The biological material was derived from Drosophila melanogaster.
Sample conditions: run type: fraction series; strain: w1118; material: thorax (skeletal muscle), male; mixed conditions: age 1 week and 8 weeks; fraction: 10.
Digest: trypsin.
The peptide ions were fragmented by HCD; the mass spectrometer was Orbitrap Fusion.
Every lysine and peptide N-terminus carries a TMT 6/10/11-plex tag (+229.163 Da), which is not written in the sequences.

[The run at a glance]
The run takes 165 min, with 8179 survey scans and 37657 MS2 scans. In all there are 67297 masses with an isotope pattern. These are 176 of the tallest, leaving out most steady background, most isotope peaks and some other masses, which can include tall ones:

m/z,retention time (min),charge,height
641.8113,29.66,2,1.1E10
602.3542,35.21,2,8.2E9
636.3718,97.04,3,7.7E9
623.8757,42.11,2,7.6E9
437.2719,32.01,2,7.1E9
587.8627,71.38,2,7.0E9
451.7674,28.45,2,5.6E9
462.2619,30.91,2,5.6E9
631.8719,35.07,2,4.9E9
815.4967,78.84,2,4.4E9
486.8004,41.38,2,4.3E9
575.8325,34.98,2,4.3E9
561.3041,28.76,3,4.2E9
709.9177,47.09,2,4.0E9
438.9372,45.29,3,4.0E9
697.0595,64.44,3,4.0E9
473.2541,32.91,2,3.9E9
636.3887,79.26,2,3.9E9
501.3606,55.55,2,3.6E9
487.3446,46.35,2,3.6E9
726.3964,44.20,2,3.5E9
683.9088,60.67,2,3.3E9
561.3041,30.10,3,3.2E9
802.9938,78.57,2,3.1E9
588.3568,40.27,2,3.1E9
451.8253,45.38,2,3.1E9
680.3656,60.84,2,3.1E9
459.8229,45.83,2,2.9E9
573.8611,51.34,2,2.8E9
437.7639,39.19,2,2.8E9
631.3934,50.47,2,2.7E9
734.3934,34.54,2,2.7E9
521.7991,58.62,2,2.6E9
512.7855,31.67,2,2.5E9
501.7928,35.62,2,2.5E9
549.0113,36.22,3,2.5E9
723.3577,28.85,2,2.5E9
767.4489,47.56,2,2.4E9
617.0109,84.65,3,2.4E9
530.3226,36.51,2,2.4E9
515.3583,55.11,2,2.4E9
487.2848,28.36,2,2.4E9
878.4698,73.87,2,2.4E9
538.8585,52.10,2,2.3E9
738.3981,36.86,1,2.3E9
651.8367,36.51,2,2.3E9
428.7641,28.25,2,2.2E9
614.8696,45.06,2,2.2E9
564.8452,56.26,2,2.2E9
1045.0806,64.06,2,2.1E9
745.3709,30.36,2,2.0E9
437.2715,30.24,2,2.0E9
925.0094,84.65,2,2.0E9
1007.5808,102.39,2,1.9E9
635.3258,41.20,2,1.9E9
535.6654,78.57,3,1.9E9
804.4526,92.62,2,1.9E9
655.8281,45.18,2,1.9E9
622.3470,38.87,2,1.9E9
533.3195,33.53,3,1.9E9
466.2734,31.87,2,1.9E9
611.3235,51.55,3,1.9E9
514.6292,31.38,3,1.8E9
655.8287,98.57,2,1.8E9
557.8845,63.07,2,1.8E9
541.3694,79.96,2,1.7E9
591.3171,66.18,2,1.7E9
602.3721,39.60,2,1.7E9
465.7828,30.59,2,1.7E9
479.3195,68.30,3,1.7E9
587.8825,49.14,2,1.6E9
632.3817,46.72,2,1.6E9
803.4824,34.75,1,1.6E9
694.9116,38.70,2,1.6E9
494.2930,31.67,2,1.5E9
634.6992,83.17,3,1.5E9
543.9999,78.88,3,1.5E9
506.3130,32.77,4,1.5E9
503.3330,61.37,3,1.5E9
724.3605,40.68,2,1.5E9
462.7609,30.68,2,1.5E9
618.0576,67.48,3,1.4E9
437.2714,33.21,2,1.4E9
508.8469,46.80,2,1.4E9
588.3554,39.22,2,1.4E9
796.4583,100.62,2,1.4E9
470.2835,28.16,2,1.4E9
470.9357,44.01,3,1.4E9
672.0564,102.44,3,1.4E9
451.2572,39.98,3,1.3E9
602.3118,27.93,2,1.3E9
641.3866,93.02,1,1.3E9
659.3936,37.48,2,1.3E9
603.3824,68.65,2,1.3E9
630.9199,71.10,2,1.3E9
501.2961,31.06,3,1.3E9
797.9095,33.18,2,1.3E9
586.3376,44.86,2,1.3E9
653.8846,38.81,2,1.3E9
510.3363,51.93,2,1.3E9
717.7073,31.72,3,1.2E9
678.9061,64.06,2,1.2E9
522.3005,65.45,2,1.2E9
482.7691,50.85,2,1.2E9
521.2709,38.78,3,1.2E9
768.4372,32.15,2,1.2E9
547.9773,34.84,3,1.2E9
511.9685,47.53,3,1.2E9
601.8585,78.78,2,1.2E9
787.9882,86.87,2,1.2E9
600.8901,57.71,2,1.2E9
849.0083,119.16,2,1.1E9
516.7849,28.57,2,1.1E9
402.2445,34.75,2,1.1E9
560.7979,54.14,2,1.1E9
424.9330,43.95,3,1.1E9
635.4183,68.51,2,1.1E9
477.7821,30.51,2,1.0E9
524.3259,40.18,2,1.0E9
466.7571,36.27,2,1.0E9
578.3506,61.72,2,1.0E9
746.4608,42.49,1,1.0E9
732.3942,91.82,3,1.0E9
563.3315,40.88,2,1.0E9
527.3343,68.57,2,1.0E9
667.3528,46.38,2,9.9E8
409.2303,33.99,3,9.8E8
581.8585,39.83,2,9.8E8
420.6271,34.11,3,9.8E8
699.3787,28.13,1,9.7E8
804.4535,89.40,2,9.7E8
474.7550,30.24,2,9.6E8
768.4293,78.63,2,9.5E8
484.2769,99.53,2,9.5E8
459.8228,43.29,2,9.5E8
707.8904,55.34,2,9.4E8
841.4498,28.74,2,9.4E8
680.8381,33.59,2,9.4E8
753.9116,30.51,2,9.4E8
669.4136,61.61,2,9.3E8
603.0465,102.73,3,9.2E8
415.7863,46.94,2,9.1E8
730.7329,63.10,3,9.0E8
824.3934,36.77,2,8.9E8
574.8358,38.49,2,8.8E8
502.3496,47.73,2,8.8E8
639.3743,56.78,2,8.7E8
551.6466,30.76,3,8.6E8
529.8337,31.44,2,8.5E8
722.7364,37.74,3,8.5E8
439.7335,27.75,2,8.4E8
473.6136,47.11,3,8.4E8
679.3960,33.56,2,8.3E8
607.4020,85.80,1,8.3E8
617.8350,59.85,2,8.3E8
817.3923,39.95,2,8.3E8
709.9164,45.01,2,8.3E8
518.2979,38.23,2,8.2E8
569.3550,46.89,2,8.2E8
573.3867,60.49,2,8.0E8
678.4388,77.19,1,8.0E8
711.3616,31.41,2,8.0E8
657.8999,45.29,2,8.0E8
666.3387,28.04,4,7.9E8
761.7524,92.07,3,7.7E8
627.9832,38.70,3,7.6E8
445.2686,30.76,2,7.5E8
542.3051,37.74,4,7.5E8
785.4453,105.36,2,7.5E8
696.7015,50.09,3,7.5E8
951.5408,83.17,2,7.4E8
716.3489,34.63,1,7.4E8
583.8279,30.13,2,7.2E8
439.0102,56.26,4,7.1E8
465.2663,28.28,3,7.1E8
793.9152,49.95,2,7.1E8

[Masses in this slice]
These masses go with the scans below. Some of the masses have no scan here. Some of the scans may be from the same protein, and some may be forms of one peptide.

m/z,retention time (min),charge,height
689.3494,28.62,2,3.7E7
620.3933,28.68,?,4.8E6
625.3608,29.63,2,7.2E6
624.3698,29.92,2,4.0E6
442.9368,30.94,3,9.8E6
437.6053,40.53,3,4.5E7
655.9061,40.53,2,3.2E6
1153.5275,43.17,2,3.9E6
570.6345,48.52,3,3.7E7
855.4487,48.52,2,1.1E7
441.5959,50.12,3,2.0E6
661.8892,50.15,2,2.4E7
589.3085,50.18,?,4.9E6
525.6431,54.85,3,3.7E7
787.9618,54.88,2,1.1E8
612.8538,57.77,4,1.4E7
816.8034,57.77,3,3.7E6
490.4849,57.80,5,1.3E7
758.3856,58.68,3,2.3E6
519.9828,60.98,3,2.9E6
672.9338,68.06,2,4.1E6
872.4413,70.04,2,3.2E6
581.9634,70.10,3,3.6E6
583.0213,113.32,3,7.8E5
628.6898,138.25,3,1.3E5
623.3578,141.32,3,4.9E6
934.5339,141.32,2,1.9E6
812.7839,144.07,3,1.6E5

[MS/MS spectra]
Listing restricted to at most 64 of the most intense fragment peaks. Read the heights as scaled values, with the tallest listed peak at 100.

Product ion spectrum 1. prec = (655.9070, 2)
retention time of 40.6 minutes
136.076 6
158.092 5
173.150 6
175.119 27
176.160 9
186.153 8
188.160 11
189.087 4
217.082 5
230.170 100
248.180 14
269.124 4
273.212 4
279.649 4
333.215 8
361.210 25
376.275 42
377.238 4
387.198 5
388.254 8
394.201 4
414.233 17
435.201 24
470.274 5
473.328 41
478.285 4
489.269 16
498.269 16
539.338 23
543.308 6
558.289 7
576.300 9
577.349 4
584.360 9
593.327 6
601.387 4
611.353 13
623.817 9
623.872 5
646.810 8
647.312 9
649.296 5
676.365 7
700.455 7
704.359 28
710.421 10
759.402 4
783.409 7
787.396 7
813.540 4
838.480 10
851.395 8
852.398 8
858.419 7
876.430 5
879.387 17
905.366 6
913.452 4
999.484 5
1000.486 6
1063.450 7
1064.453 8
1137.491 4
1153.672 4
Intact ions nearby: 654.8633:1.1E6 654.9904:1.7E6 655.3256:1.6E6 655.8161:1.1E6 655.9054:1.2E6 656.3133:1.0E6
Peak identities:
376.275: y1
473.328: y2
601.387: y3
700.455: y4
813.540: y5
361.210: b1
498.269: b2
611.353: b3
710.421: b4
838.480: b5
584.360: y3-NH3
333.215: a1
470.274: a2
230.170: intact tag
Proposed peptides:
#1 MHLVQPK (prob. 99%)
Protein: 26S proteasome non-ATPase regulatory subunit 4 (Rpn10, P55035)

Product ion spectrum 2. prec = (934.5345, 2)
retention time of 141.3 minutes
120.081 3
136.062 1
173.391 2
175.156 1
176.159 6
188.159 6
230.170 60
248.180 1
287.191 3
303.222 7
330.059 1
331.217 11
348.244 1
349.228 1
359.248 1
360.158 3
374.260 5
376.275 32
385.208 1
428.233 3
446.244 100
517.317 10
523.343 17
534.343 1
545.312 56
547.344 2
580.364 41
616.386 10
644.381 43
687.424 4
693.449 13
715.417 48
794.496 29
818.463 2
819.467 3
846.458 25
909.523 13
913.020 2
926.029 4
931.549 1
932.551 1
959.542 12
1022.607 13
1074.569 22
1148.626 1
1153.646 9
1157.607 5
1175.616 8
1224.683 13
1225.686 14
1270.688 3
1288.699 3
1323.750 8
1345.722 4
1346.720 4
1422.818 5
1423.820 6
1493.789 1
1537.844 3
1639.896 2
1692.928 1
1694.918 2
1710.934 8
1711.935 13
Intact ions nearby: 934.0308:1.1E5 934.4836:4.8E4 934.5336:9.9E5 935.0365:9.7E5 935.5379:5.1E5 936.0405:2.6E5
Peak identities:
376.275: y1
523.343: y2
580.364: y3
693.449: y4
794.496: y5
909.523: y6
1022.607: y7
1153.646: y8
1224.683: y9
1323.750: y10
1422.818: y11
1537.844: y12
331.217: b1
446.244: b2
545.312: b3
644.381: b4
715.417: b5
846.458: b6
959.542: b7
1074.569: b8
1175.616: b9
1288.699: b10
1345.722: b11
359.248: y1-NH3
428.233: b2-H2O
1157.607: b9-H2O
1270.688: b10-H2O
303.222: a1
517.317: a3
616.386: a4
687.424: a5
818.463: a6
931.549: a7
360.158: int(MLD)
385.208: int(DVVA)
120.081: imm(F)
230.170: intact tag
932.551: a7 isotope
1225.686: y9 isotope
1346.720: b11 isotope
1423.820: y11 isotope
Proposed peptides:
#1 TDVVAMLDTLGFK (prob. 99%)
Protein: Glycine cleavage system P protein (Gldc, Q9VH09)

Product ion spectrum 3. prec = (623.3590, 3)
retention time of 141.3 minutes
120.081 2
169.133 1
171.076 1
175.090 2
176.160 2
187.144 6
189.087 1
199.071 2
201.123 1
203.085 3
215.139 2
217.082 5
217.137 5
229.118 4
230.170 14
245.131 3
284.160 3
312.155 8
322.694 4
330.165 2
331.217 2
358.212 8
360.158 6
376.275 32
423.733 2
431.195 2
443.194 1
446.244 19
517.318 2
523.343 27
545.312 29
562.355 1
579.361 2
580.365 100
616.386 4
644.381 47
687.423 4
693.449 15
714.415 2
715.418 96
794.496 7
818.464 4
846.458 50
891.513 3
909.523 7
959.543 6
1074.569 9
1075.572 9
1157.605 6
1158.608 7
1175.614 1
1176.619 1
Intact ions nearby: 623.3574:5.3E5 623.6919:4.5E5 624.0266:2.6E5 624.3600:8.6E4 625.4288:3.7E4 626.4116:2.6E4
Same neutral mass as scan 2, in a different charge state and at about the same time. The peaks in common include scan 2's b8, b9, y1, y2, y3, y4, y5 and y6.
Peak identities:
376.275: y1
523.343: y2
580.365: y3
693.449: y4
794.496: y5
909.523: y6
331.217: b1
446.244: b2
545.312: b3
644.381: b4
715.418: b5
846.458: b6
959.543: b7
1074.569: b8
1175.614: b9
562.355: y3-H2O
891.513: y6-H2O
1157.605: b9-H2O
517.318: a3
616.386: a4
687.423: a5
818.464: a6
175.090: int(AM-CO)
187.144: int(TL-CO)
189.087: int(DT-CO)
199.071: int(DT-H2O)
201.123: int(LD-CO)
203.085: int(AM)
215.139: int(TL)
217.082: int(DT)
217.137: int(ML-CO)
229.118: int(LD)
245.131: int(ML)
312.155: int(LDT-H2O)
330.165: int(LDT)
360.158: int(MLD)
431.195: int(AMLD)
120.081: imm(F)
230.170: intact tag
1075.572: b8 isotope
1158.608: b9-H2O isotope
1176.619: b9 isotope
Proposed peptides:
#1 TDVVAMLDTLGFK (prob. 99%)
Protein: Glycine cleavage system P protein (Gldc, Q9VH09)

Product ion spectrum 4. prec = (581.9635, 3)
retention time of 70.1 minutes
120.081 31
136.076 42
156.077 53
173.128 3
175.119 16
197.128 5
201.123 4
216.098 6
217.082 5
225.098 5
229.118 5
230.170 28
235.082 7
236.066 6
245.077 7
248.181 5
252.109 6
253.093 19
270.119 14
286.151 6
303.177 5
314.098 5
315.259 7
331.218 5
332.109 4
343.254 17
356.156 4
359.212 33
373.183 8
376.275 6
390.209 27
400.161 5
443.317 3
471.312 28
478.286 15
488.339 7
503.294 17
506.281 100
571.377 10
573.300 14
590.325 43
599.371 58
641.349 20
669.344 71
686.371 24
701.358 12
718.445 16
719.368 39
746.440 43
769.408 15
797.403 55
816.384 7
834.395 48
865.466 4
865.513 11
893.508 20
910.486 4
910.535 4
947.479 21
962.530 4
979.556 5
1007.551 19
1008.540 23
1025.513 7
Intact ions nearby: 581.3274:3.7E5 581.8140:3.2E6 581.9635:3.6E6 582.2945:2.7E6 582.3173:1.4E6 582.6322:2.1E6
Peak identities:
175.119: y1
303.177: y2
390.209: y3
503.294: y4
590.325: y5
719.368: y6
834.395: y7
947.479: y8
359.212: b1
506.281: b2
669.344: b3
797.403: b4
910.486: b5
1025.513: b6
286.151: y2-NH3
373.183: y3-NH3
573.300: y5-NH3
701.358: y6-H2O
816.384: y7-H2O
331.218: a1
478.286: a2
641.349: a3
769.408: a4
173.128: int(SL-CO)
201.123: int(SL)
216.098: int(SQ)
217.082: int(ES)
229.118: int(LD)
245.077: int(DE)
314.098: int(DES-H2O)
332.109: int(DES)
120.081: imm(F)
136.076: imm(Y)
230.170: intact tag
Proposed peptides:
#1 EFYQLDESLSQR (prob. 99%)
Protein: tRNA (cytosine(34)-C(5))-methyltransferase (Nsun2, Q9W4M9)

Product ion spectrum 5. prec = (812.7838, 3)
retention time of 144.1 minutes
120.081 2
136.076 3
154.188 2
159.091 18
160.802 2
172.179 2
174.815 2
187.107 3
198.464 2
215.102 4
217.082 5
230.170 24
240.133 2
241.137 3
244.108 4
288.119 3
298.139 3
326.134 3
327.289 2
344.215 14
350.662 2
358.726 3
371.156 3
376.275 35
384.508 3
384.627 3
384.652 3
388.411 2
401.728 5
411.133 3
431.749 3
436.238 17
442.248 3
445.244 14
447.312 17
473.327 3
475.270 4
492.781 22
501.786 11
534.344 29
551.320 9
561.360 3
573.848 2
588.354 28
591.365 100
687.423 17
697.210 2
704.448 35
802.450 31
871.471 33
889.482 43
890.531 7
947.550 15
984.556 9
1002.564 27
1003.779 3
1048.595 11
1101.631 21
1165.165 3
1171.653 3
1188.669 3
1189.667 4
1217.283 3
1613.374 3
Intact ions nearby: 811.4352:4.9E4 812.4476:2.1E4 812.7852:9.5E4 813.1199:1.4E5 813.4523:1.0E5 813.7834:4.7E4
Peak identities:
376.275: y1
447.312: y2
534.344: y3
591.365: y4
704.448: y5
890.531: y6
947.550: y7
1048.595: y8
475.270: b3
588.354: b4
687.423: b5
802.450: b6
889.482: b7
1002.564: b8
1101.631: b9
1188.669: b10
344.215: y5-NH3++
551.320: y9-H2O++
871.471: b7-H2O
984.556: b8-H2O
187.107: int(VS)
215.102: int(VD)
217.082: int(SE)
244.108: int(GW)
288.119: int(SEA)
159.091: imm(W)
230.170: intact tag
1189.667: b10 isotope
Proposed peptides:
#1 SASLVDSLVSEATGWLGSAK (prob. 99%)
Protein: Synapse-associated protein of 47 kDa (Sap47, Q960T2)

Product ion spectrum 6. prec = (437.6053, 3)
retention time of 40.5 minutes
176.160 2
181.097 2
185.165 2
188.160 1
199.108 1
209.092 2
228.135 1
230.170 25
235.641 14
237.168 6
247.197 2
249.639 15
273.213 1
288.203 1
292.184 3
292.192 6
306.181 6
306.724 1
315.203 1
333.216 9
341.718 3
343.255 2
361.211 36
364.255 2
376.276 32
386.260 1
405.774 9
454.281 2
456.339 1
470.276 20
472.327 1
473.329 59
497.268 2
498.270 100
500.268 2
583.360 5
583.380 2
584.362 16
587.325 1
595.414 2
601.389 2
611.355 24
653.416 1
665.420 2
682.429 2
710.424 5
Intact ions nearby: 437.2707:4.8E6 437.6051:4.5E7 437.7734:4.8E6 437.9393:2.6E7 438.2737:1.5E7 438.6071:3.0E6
Same neutral mass as scan 1, in a different charge state and at about the same time. Shared peaks include that scan's b1, b2, b3, b4, y1, y2 and y3.
Peak identities:
376.276: y1
473.329: y2
237.168: y2++
601.389: y3
361.211: b1
498.270: b2
249.639: b2++
611.355: b3
306.181: b3++
710.424: b4
583.380: y3-H2O
584.362: y3-NH3
333.216: a1
470.276: a2
583.360: a3
682.429: a4
228.135: int(VQ)
230.170: intact tag
Proposed peptides:
#1 MHLVQPK (prob. 99%)
Protein: 26S proteasome non-ATPase regulatory subunit 4 (Rpn10, P55035)

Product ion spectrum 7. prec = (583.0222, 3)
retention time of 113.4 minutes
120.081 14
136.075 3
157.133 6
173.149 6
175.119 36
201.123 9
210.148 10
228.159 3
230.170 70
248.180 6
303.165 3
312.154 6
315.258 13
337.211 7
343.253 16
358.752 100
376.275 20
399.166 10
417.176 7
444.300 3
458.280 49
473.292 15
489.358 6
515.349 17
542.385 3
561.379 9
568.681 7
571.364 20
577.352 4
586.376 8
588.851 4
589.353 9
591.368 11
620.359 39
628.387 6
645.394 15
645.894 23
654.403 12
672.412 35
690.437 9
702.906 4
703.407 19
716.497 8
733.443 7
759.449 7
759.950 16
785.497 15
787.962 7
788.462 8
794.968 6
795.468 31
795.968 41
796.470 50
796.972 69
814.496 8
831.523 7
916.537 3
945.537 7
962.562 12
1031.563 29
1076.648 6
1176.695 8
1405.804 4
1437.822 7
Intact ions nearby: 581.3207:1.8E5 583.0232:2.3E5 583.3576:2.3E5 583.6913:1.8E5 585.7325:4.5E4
Peak identities:
175.119: y1
716.497: y4
358.752: y4++
831.523: y5
962.562: y6
1176.695: y8
588.851: y8++
645.394: y9++
702.906: y10++
343.253: b1
458.280: b2
571.364: b3
672.412: b4
785.497: b5
916.537: b6
1031.563: b7
515.349: y2-NH3
814.496: y5-NH3
945.537: y6-NH3
654.403: b4-H2O
315.258: a1
577.352: precursor-NH3+++
542.385: int(ALK)
230.170: intact tag
645.894: y9++ isotope
Proposed peptides:
#1 IDITIMDALKR (prob. 99%)
Protein: threonine--tRNA ligase (ThrRS, Q8MRL7)

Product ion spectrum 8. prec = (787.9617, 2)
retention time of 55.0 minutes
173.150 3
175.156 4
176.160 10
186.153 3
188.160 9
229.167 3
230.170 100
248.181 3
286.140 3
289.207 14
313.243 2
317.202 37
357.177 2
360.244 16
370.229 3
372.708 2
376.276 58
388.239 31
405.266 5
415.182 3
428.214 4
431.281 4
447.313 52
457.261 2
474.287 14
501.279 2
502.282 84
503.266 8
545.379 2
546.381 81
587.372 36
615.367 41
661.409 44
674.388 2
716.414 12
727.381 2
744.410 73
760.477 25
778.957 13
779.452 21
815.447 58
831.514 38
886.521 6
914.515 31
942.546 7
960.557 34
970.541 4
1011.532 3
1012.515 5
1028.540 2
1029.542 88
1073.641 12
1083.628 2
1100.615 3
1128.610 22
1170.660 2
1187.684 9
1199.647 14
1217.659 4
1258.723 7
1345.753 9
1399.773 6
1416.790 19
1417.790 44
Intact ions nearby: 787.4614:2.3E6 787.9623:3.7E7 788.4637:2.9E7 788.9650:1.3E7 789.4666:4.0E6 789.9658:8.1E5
Peak identities:
376.276: y1
447.313: y2
546.381: y3
661.409: y4
760.477: y5
831.514: y6
960.557: y7
1073.641: y8
1187.684: y9
1258.723: y10
317.202: b1
388.239: b2
502.282: b3
615.367: b4
744.410: b5
815.447: b6
914.515: b7
1029.542: b8
1128.610: b9
1199.647: b10
942.546: y7-H2O
1170.660: y9-NH3
370.229: b2-H2O
727.381: b5-NH3
1011.532: b8-H2O
1012.515: b8-NH3
289.207: a1
360.244: a2
474.287: a3
587.372: a4
716.414: a5
886.521: a7
1100.615: a9
778.957: precursor-H2O++
779.452: precursor-NH3++
286.140: int(AVD)
357.177: int(NIE)
415.182: int(EAVD)
428.214: int(ANIE)
230.170: intact tag
Proposed peptides:
#1 SANIEAVDVAK (prob. 99%)
Protein: Glycine cleavage system P protein (Gldc, Q9VH09)

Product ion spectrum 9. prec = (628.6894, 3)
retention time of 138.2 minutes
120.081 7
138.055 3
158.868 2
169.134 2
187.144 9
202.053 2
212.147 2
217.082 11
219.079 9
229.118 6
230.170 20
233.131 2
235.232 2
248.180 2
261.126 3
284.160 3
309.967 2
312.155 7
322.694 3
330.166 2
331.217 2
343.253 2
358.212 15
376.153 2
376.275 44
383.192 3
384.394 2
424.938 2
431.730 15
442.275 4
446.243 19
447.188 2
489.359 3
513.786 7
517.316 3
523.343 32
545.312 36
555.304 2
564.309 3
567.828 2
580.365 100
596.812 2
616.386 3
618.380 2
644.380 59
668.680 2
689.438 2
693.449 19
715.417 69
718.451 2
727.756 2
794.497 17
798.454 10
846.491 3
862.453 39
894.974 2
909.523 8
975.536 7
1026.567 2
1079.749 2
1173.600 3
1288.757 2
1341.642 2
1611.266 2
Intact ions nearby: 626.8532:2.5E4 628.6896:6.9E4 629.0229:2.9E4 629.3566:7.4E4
Compared with scan 3, this peptide measures about 15.99 Da heavier. The peaks in common include that scan's b4, b5, y1, y2, y3, y4, y5 and y6. Shifted by that mass: scan 3's b6 to 862.453, b7 to 975.536.
Peak identities:
376.275: y1
523.343: y2
580.365: y3
693.449: y4
794.497: y5
909.523: y6
331.217: b1
446.243: b2
545.312: b3
644.380: b4
715.417: b5
862.453: b6
975.536: b7
798.454: b6-CH4SO
1026.567: b8-CH4SO
1173.600: b9-H2O
517.316: a3
616.386: a4
217.082: int(DT)
219.079: int(AM[+15.9949])
229.118: int(LD)
233.131: int(M[+15.9949]L-CO)
261.126: int(M[+15.9949]L)
312.155: int(LDT-H2O)
330.166: int(LDT)
376.153: int(M[+15.9949]LD)
447.188: int(AM[+15.9949]LD)
120.081: imm(F)
230.170: intact tag
Proposed peptides:
#1 TDVVAM[+15.9949]LDTLGFK (prob. 99%)
Protein: Glycine cleavage system P protein (Gldc, Q9VH09)

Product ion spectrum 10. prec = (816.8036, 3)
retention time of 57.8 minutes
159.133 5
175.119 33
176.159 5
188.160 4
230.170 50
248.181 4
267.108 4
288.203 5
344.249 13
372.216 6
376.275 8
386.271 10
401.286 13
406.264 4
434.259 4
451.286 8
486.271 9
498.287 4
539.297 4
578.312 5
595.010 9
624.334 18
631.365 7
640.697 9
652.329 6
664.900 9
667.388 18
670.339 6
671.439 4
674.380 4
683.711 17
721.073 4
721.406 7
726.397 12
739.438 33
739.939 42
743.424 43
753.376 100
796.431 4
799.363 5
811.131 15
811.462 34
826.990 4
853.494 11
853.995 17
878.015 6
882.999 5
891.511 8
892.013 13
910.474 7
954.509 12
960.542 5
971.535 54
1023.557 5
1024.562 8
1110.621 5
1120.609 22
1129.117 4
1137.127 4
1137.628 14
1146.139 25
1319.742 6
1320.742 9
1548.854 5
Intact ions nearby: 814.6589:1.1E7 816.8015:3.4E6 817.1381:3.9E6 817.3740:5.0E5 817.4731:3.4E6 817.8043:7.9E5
Peak identities:
175.119: y1
288.203: y2
401.286: y3
667.388: y5
796.431: y6
910.474: y7
1023.557: y8
1120.609: y9
739.438: y10++
853.494: y12++
386.271: b1
743.424: b4
372.216: b4++
971.535: b6
486.271: b6++
664.900: b7++
826.990: b10++
891.511: b11++
1024.562: b13++
498.287: b2-NH3
726.397: b4-NH3
954.509: b6-NH3
882.999: b11-NH3++
811.131: precursor-NH3+++
267.108: int(EH)
230.170: intact tag
739.939: y10++ isotope
811.462: precursor-NH3+++ isotope
853.995: y12++ isotope
892.013: b11++ isotope
Proposed peptides:
#1 RELDLDKPLNEHELIR (prob. 99%)
Protein: Glycine cleavage system P protein (Gldc, Q9VH09)

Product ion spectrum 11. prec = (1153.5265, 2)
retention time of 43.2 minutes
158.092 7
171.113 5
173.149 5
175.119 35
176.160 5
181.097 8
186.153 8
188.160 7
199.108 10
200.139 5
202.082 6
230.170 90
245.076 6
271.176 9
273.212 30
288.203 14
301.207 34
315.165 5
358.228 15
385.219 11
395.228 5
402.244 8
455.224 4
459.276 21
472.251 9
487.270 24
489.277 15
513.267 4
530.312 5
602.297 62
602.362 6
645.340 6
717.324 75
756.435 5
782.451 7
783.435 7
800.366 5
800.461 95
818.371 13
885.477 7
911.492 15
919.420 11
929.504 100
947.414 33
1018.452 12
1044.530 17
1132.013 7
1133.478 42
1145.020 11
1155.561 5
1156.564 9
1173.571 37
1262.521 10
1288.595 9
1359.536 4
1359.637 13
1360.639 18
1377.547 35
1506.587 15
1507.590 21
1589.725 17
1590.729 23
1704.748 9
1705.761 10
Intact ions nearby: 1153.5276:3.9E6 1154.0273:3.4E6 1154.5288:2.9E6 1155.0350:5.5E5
Peak identities:
175.119: y1
288.203: y2
402.244: y3
489.277: y4
602.362: y5
800.461: y7
929.504: y8
1044.530: y9
1173.571: y10
1288.595: y11
1359.637: y12
1589.725: y14
1704.748: y15
301.207: b1
358.228: b2
487.270: b3
602.297: b4
717.324: b5
818.371: b6
947.414: b7
1018.452: b8
1133.478: b9
1262.521: b10
1377.547: b11
1506.587: b12
158.092: y1-NH3
271.176: y2-NH3
385.219: y3-NH3
472.251: y4-NH3
782.451: y7-H2O
783.435: y7-NH3
911.492: y8-H2O
1155.561: y10-H2O
800.366: b6-H2O
1359.536: b11-H2O
273.212: a1
459.276: a3
919.420: a7
1145.020: precursor-NH3++
171.113: int(PT-CO)
181.097: int(PT-H2O)
199.108: int(PT)
202.082: int(SN)
245.076: int(ED)
315.165: int(ISN)
513.267: int(PTISN)
230.170: intact tag
1360.639: y12 isotope
1507.590: b12 isotope
1590.729: y14 isotope
1705.761: y15 isotope
Proposed peptides:
#1 AGEDDTEADEDEPTISNLR (prob. 99%)
Protein: Synapse-associated protein of 47 kDa (Sap47, Q960T2)

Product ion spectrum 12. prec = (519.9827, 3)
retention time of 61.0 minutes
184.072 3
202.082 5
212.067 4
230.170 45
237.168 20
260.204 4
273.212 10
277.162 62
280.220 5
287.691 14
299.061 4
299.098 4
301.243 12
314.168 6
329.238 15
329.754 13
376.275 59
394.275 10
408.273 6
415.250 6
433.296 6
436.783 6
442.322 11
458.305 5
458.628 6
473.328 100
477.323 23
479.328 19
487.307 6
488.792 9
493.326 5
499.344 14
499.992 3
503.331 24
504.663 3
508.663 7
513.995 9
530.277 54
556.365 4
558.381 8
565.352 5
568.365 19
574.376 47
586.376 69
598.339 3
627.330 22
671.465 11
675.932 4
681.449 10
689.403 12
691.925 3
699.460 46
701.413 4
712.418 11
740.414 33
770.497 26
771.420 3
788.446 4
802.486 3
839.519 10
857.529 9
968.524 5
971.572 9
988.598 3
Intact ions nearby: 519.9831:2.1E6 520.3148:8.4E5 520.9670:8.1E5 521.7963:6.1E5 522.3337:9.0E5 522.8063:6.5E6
Peak identities:
376.275: y1
473.328: y2
237.168: y2++
701.413: y4
788.446: y5
329.238: b1
442.322: b2
499.344: b3
586.376: b4
699.460: b5
770.497: b6
857.529: b7
971.572: b8
771.420: y5-NH3
568.365: b4-H2O
681.449: b5-H2O
839.519: b7-H2O
301.243: a1
558.381: a4
671.465: a5
184.072: int(SN-H2O)
202.082: int(SN)
230.170: intact tag
Proposed peptides:
#1 VLGSLASNNPK (prob. 99%)
Protein: Nucleotide exchange factor Sil1 (Sil1, Q9VBV5)

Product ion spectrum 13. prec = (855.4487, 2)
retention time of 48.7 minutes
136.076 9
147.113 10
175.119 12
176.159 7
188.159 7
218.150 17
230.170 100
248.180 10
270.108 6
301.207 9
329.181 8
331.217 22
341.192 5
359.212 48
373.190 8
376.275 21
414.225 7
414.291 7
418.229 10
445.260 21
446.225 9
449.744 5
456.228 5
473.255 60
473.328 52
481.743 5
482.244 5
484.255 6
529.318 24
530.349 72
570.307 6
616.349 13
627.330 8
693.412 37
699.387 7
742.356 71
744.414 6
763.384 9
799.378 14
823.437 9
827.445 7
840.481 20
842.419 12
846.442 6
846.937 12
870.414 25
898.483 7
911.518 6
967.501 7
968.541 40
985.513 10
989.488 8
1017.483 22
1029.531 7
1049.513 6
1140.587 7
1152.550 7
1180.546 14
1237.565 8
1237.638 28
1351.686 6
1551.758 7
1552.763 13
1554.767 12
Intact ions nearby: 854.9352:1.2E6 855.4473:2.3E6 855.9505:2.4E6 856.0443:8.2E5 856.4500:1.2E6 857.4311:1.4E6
Peak identities:
376.275: y1
473.328: y2
530.349: y3
693.412: y4
840.481: y5
911.518: y6
968.541: y7
1140.587: y9
1237.638: y10
1351.686: y11
359.212: b1
473.255: b2
570.307: b3
627.330: b4
742.356: b5
799.378: b6
870.414: b7
1017.483: b8
1180.546: b9
1237.565: b10
456.228: b2-NH3
331.217: a1
445.260: a2
842.419: a7
989.488: a8
1152.550: a9
846.442: precursor-H2O++
846.937: precursor-NH3++
270.108: int(PGD)
136.076: imm(Y)
230.170: intact tag
Proposed peptides:
#1 ENPGDGAFYGPK (prob. 99%)
Protein: threonine--tRNA ligase (ThrRS, Q8MRL7)

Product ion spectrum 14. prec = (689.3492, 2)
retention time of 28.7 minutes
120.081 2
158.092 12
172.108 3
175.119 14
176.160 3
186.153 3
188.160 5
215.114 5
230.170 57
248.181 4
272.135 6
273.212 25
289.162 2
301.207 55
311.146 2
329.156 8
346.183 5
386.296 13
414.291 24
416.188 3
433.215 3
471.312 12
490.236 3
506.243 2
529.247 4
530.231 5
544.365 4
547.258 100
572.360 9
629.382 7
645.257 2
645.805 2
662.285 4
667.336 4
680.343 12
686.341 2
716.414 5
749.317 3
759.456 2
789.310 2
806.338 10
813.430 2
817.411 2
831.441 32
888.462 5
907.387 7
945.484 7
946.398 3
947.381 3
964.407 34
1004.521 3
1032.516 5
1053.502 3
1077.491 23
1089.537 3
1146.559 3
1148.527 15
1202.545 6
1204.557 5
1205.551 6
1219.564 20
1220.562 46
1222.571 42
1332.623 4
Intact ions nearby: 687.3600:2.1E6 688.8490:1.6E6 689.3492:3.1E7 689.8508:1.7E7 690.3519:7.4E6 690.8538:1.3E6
Peak identities:
175.119: y1
289.162: y3
346.183: y4
433.215: y5
490.236: y6
547.258: y7
662.285: y8
749.317: y9
806.338: y10
907.387: y11
964.407: y12
1077.491: y13
301.207: b1
414.291: b2
471.312: b3
572.360: b4
629.382: b5
716.414: b6
831.441: b7
888.462: b8
945.484: b9
1032.516: b10
1089.537: b11
1146.559: b12
158.092: y1-NH3
215.114: y2-NH3
272.135: y3-NH3
329.156: y4-NH3
416.188: y5-NH3
529.247: y7-H2O
530.231: y7-NH3
645.257: y8-NH3
789.310: y10-NH3
946.398: y12-H2O
947.381: y12-NH3
813.430: b7-H2O
273.212: a1
386.296: a2
544.365: a4
1004.521: a10
680.343: precursor-H2O++
230.170: intact tag
Proposed peptides:
#1 AIGTGSDGGSGGGR (prob. 99%)
Protein: Nuclear pore complex protein Nup205 (Nup205, Q8IQV9)

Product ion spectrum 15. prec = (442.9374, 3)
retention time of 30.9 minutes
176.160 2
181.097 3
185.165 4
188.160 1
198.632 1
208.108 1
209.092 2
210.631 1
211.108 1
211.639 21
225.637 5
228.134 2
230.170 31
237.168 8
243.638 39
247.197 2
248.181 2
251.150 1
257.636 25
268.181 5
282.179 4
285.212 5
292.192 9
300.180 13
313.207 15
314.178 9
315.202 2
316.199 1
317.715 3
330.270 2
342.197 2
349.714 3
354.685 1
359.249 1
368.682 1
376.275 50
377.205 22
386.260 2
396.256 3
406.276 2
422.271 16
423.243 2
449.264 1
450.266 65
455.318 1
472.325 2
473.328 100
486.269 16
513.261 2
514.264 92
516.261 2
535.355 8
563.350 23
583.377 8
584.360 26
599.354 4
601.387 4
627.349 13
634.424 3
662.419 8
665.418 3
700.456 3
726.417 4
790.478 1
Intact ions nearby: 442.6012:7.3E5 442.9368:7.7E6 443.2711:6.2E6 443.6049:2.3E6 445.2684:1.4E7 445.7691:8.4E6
Against scan 1, this peptide measures about 15.99 Da heavier. The peaks in common include that scan's y1, y2, y3 and y4. Moved by the same mass: scan 1's b1 to 377.205, b2 to 514.264, b3 to 627.349, b4 to 726.417.
Peak identities:
376.275: y1
473.328: y2
237.168: y2++
601.387: y3
700.456: y4
377.205: b1
514.264: b2
257.636: b2++
627.349: b3
314.178: b3++
726.417: b4
359.249: y1-NH3
455.318: y2-H2O
583.377: y3-H2O
584.360: y3-NH3
450.266: b2-CH4SO
563.350: b3-CH4SO
662.419: b4-CH4SO
790.478: b5-CH4SO
486.269: a2
599.354: a3
228.134: int(VQ)
251.150: int(HL)
230.170: intact tag
Proposed peptides:
#1 M[+15.9949]HLVQPK (prob. 99%)
Protein: 26S proteasome non-ATPase regulatory subunit 4 (Rpn10, P55035)

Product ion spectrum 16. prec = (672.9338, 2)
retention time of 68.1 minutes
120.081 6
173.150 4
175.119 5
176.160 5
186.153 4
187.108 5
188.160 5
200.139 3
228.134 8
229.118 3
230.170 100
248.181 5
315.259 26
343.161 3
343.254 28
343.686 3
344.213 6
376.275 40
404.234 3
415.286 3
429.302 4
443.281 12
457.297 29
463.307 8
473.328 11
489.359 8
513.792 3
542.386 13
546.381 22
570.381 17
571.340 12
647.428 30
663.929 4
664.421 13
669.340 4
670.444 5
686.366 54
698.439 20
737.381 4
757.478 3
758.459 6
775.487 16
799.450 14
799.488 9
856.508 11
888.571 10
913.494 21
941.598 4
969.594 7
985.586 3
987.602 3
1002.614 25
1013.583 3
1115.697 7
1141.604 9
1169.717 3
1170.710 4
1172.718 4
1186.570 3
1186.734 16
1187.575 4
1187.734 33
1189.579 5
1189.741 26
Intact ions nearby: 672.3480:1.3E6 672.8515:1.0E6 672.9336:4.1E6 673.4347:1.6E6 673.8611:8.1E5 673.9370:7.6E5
Peak identities:
376.275: y1
489.359: y2
546.381: y3
647.428: y4
775.487: y5
888.571: y6
1002.614: y7
343.254: b1
457.297: b2
570.381: b3
698.439: b4
799.488: b5
856.508: b6
969.594: b7
757.478: y5-H2O
758.459: y5-NH3
985.586: y7-NH3
315.259: a1
429.302: a2
542.386: a3
670.444: a4
941.598: a7
663.929: precursor-H2O++
664.421: precursor-NH3++
200.139: int(NL-CO)
228.134: int(NL)
230.170: intact tag
Proposed peptides:
#1 INLQTGLK (prob. 99%)
Protein: Nucleotide exchange factor Sil1 (Sil1, Q9VBV5)

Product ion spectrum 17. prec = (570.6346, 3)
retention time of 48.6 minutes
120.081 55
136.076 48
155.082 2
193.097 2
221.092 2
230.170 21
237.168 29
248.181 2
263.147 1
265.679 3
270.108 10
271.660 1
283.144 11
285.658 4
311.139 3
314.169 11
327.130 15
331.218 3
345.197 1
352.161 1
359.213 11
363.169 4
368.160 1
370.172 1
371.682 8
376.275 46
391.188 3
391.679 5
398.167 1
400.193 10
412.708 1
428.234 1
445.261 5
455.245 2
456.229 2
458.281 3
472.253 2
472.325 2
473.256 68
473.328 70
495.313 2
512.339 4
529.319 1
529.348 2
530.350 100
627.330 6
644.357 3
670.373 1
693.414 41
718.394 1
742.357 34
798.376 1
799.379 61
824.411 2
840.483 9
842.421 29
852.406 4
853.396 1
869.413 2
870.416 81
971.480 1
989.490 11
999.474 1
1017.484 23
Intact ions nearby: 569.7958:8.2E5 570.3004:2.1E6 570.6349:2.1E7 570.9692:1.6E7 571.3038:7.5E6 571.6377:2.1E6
Same neutral mass as scan 13, in a different charge state and at about the same time. Shared peaks include that scan's b6, b7, b8, y1, y2, y3, y4 and y5.
Peak identities:
376.275: y1
473.328: y2
237.168: y2++
530.350: y3
265.679: y3++
693.414: y4
840.483: y5
359.213: b1
473.256: b2
627.330: b4
742.357: b5
799.379: b6
870.416: b7
1017.484: b8
512.339: y3-H2O
455.245: b2-H2O
456.229: b2-NH3
852.406: b7-H2O
853.396: b7-NH3
999.474: b8-H2O
331.218: a1
445.261: a2
842.421: a7
989.490: a8
155.082: int(PG)
193.097: int(YG-CO)
221.092: int(YG)
270.108: int(PGD)
283.144: int(FY-CO)
311.139: int(FY)
327.130: int(PGDG)
368.160: int(FYG)
398.167: int(PGDGA)
120.081: imm(F)
136.076: imm(Y)
230.170: intact tag
Proposed peptides:
#1 ENPGDGAFYGPK (prob. 99%)
Protein: threonine--tRNA ligase (ThrRS, Q8MRL7)

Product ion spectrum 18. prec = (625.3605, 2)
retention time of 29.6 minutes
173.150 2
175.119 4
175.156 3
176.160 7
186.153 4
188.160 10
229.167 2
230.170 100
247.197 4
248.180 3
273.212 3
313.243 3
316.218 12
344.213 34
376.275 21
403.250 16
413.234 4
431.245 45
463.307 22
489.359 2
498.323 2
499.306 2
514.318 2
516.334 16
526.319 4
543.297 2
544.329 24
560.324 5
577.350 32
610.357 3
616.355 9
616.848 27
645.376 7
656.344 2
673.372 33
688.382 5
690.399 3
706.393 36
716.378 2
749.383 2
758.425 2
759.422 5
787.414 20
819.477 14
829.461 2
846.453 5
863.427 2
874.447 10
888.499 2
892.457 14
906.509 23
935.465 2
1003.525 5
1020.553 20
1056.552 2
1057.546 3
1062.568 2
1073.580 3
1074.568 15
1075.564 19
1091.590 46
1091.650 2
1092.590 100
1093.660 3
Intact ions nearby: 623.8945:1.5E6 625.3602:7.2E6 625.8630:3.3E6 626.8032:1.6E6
Peak identities:
376.275: y1
463.307: y2
577.350: y3
706.393: y4
819.477: y5
906.509: y6
344.213: b1
431.245: b2
544.329: b3
673.372: b4
787.414: b5
874.447: b6
560.324: y3-NH3
688.382: y4-H2O
888.499: y6-H2O
413.234: b2-H2O
526.319: b3-H2O
656.344: b4-NH3
316.218: a1
403.250: a2
516.334: a3
645.376: a4
759.422: a5
846.453: a6
616.355: precursor-H2O++
616.848: precursor-NH3++
230.170: intact tag
Proposed peptides:
#1 NSIENSK (prob. 99%)
Protein: Glycine cleavage system P protein (Gldc, Q9VH09)

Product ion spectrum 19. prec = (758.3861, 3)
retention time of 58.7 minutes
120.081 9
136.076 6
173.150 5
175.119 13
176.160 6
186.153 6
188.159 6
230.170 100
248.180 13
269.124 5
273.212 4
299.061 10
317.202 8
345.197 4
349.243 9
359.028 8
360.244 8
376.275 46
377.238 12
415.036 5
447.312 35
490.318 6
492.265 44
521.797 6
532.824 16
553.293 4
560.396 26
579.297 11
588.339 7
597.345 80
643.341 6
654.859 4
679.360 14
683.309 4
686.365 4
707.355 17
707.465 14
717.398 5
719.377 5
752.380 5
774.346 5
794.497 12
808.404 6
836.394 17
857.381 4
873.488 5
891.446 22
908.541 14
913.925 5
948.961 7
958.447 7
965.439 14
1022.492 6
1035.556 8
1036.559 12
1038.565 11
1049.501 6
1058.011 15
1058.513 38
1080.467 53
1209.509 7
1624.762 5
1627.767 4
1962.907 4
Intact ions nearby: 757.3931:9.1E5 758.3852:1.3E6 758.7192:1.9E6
Peak identities:
376.275: y1
447.312: y2
560.396: y3
707.465: y4
794.497: y5
908.541: y6
532.824: y7++
597.345: y8++
654.859: y9++
719.377: y10++
891.446: y13++
948.961: y14++
377.238: b1
492.265: b2
579.297: b3
707.355: b4
836.394: b5
965.439: b6
1080.467: b7
1209.509: b8
683.309: b9++
857.381: b12++
913.925: b13++
588.339: y8-H2O++
349.243: a1
679.360: a4
808.404: a5
752.380: precursor-H2O+++
120.081: imm(F)
230.170: intact tag
Proposed peptides:
#1 FDSQEEDERNSFLAK (prob. 99%)
Protein: C11.1, isoform A (c11.1, Q9W350)

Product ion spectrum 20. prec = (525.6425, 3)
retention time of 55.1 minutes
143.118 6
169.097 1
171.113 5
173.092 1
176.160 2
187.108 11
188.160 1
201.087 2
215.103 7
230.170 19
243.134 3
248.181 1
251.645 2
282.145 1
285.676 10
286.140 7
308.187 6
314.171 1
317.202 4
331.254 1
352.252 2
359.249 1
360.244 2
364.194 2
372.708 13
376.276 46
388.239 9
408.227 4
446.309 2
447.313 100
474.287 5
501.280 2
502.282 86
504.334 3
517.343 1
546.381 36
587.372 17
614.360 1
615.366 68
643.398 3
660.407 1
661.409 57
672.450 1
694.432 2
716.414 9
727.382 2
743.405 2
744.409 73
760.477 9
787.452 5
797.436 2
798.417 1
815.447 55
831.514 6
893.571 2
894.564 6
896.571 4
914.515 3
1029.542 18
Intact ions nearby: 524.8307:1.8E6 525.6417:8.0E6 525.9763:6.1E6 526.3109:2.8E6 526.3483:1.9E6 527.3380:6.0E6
The same neutral mass as scan 8, in a different charge state and at about the same time. The peaks in common include that scan's b7, b8, y1, y2, y3, y4, y5 and y6.
Peak identities:
376.276: y1
447.313: y2
546.381: y3
661.409: y4
760.477: y5
831.514: y6
317.202: b1
388.239: b2
502.282: b3
615.366: b4
744.409: b5
815.447: b6
914.515: b7
1029.542: b8
359.249: y1-NH3
643.398: y4-H2O
727.382: b5-NH3
797.436: b6-H2O
798.417: b6-NH3
360.244: a2
474.287: a3
587.372: a4
716.414: a5
787.452: a6
143.118: int(AV-CO)
171.113: int(AV)
173.092: int(EA-CO)
187.108: int(VD-CO)
201.087: int(EA)
215.103: int(VD)
243.134: int(IE)
286.140: int(AVD)
314.171: int(IEA)
230.170: intact tag
Proposed peptides:
#1 SANIEAVDVAK (prob. 99%)
Protein: Glycine cleavage system P protein (Gldc, Q9VH09)

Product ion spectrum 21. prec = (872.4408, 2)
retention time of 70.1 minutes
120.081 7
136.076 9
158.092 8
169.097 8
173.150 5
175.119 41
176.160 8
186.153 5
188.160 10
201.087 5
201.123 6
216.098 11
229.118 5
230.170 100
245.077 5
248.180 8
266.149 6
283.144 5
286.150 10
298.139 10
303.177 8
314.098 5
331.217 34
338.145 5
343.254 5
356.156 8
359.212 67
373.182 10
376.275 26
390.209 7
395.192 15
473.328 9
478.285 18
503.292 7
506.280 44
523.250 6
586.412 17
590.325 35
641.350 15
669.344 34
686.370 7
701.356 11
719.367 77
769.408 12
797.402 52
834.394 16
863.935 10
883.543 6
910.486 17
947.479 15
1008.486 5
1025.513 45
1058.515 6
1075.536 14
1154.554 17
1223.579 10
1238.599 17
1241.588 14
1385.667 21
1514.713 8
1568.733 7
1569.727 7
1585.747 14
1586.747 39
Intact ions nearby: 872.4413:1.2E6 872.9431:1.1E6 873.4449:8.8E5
Same neutral mass as scan 4, at another charge and at about the same time. Shared peaks include scan 4's y1, y2, y3, y4, y5, y6, y7 and y8.
Peak identities:
175.119: y1
303.177: y2
390.209: y3
503.292: y4
590.325: y5
719.367: y6
834.394: y7
947.479: y8
1075.536: y9
1238.599: y10
1385.667: y11
359.212: b1
506.280: b2
669.344: b3
797.402: b4
910.486: b5
1025.513: b6
1154.554: b7
1241.588: b8
158.092: y1-NH3
286.150: y2-NH3
373.182: y3-NH3
701.356: y6-H2O
1058.515: y9-NH3
1008.486: b6-NH3
1223.579: b8-H2O
331.217: a1
478.285: a2
641.350: a3
769.408: a4
863.935: precursor-NH3++
201.123: int(SL)
216.098: int(SQ)
229.118: int(LD)
245.077: int(DE)
120.081: imm(F)
136.076: imm(Y)
230.170: intact tag
Proposed peptides:
#1 EFYQLDESLSQR (prob. 99%)
Protein: tRNA (cytosine(34)-C(5))-methyltransferase (Nsun2, Q9W4M9)

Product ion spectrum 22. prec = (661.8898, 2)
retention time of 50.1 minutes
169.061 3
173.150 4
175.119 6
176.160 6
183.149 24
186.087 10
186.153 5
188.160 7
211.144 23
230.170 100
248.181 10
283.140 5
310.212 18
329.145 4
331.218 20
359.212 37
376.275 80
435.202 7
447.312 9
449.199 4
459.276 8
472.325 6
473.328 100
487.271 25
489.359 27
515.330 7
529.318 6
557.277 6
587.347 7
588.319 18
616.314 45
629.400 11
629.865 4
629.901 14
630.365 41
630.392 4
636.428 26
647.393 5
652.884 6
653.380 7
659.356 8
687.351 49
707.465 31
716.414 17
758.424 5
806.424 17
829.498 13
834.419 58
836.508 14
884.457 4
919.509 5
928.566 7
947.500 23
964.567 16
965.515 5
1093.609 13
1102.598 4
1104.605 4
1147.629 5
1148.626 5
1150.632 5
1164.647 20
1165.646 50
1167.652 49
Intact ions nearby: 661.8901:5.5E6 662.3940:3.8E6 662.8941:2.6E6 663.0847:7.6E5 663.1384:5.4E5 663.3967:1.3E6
Peak identities:
376.275: y1
489.359: y2
636.428: y3
707.465: y4
836.508: y5
964.567: y6
359.212: b1
487.271: b2
616.314: b3
687.351: b4
834.419: b5
947.500: b6
331.218: a1
459.276: a2
588.319: a3
659.356: a4
806.424: a5
919.509: a6
652.884: precursor-H2O++
653.380: precursor-NH3++
329.145: int(QEA)
230.170: intact tag
Proposed peptides:
#1 EQEAFIK (prob. 99%)
Protein: Synapse-associated protein of 47 kDa (Sap47, Q960T2)

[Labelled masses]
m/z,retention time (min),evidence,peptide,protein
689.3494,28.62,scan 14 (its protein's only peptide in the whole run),AIGTGSDGGSGGGR,Nup205 (rests on one peptide)
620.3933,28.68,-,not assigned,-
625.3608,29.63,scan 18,NSIENSK,Gldc
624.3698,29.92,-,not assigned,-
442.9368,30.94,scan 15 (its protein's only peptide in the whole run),M[+15.9949]HLVQPK,Rpn10 (rests on one peptide)
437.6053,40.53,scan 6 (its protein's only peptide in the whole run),MHLVQPK,Rpn10 (rests on one peptide)
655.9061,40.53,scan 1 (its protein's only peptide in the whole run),MHLVQPK,Rpn10 (rests on one peptide)
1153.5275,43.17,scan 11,AGEDDTEADEDEPTISNLR,Sap47
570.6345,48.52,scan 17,ENPGDGAFYGPK,ThrRS
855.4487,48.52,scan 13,ENPGDGAFYGPK,ThrRS
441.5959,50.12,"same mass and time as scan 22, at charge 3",EQEAFIK,Sap47
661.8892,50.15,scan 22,EQEAFIK,Sap47
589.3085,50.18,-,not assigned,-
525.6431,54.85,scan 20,SANIEAVDVAK,Gldc
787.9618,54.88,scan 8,SANIEAVDVAK,Gldc
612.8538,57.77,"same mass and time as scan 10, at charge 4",RELDLDKPLNEHELIR,Gldc
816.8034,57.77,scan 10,RELDLDKPLNEHELIR,Gldc
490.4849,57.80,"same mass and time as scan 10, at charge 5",RELDLDKPLNEHELIR,Gldc
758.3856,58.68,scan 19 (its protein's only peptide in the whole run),FDSQEEDERNSFLAK,c11.1 (rests on one peptide)
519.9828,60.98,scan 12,VLGSLASNNPK,Sil1
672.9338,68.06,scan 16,INLQTGLK,Sil1
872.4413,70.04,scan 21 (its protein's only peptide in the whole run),EFYQLDESLSQR,Nsun2 (rests on one peptide)
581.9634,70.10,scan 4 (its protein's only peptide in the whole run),EFYQLDESLSQR,Nsun2 (rests on one peptide)
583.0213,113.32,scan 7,IDITIMDALKR,ThrRS
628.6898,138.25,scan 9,TDVVAM[+15.9949]LDTLGFK,Gldc
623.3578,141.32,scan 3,TDVVAMLDTLGFK,Gldc
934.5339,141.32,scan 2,TDVVAMLDTLGFK,Gldc
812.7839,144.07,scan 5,SASLVDSLVSEATGWLGSAK,Sap47

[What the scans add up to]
- Scans 2, 3, 8, 9, 10, 18 and 20: 4 peptides of Glycine cleavage system P protein (Gldc, Q9VH09). These scans cover residues 47-59, 77-92, 482-488 and 849-859 of its 985 residues.
- Scans 5, 11 and 22: 3 peptides of Synapse-associated protein of 47 kDa (Sap47, Q960T2). These scans cover residues 76-95, 246-252 and 511-529 of its 551 residues.
- Scans 7, 13 and 17: 2 peptides of threonine--tRNA ligase (ThrRS, Q8MRL7). These scans cover residues 558-580 of its 747 residues.
- Scans 12 and 16: 2 peptides of Nucleotide exchange factor Sil1 (Sil1, Q9VBV5). These scans cover residues 57-64 and 212-222 of its 429 residues.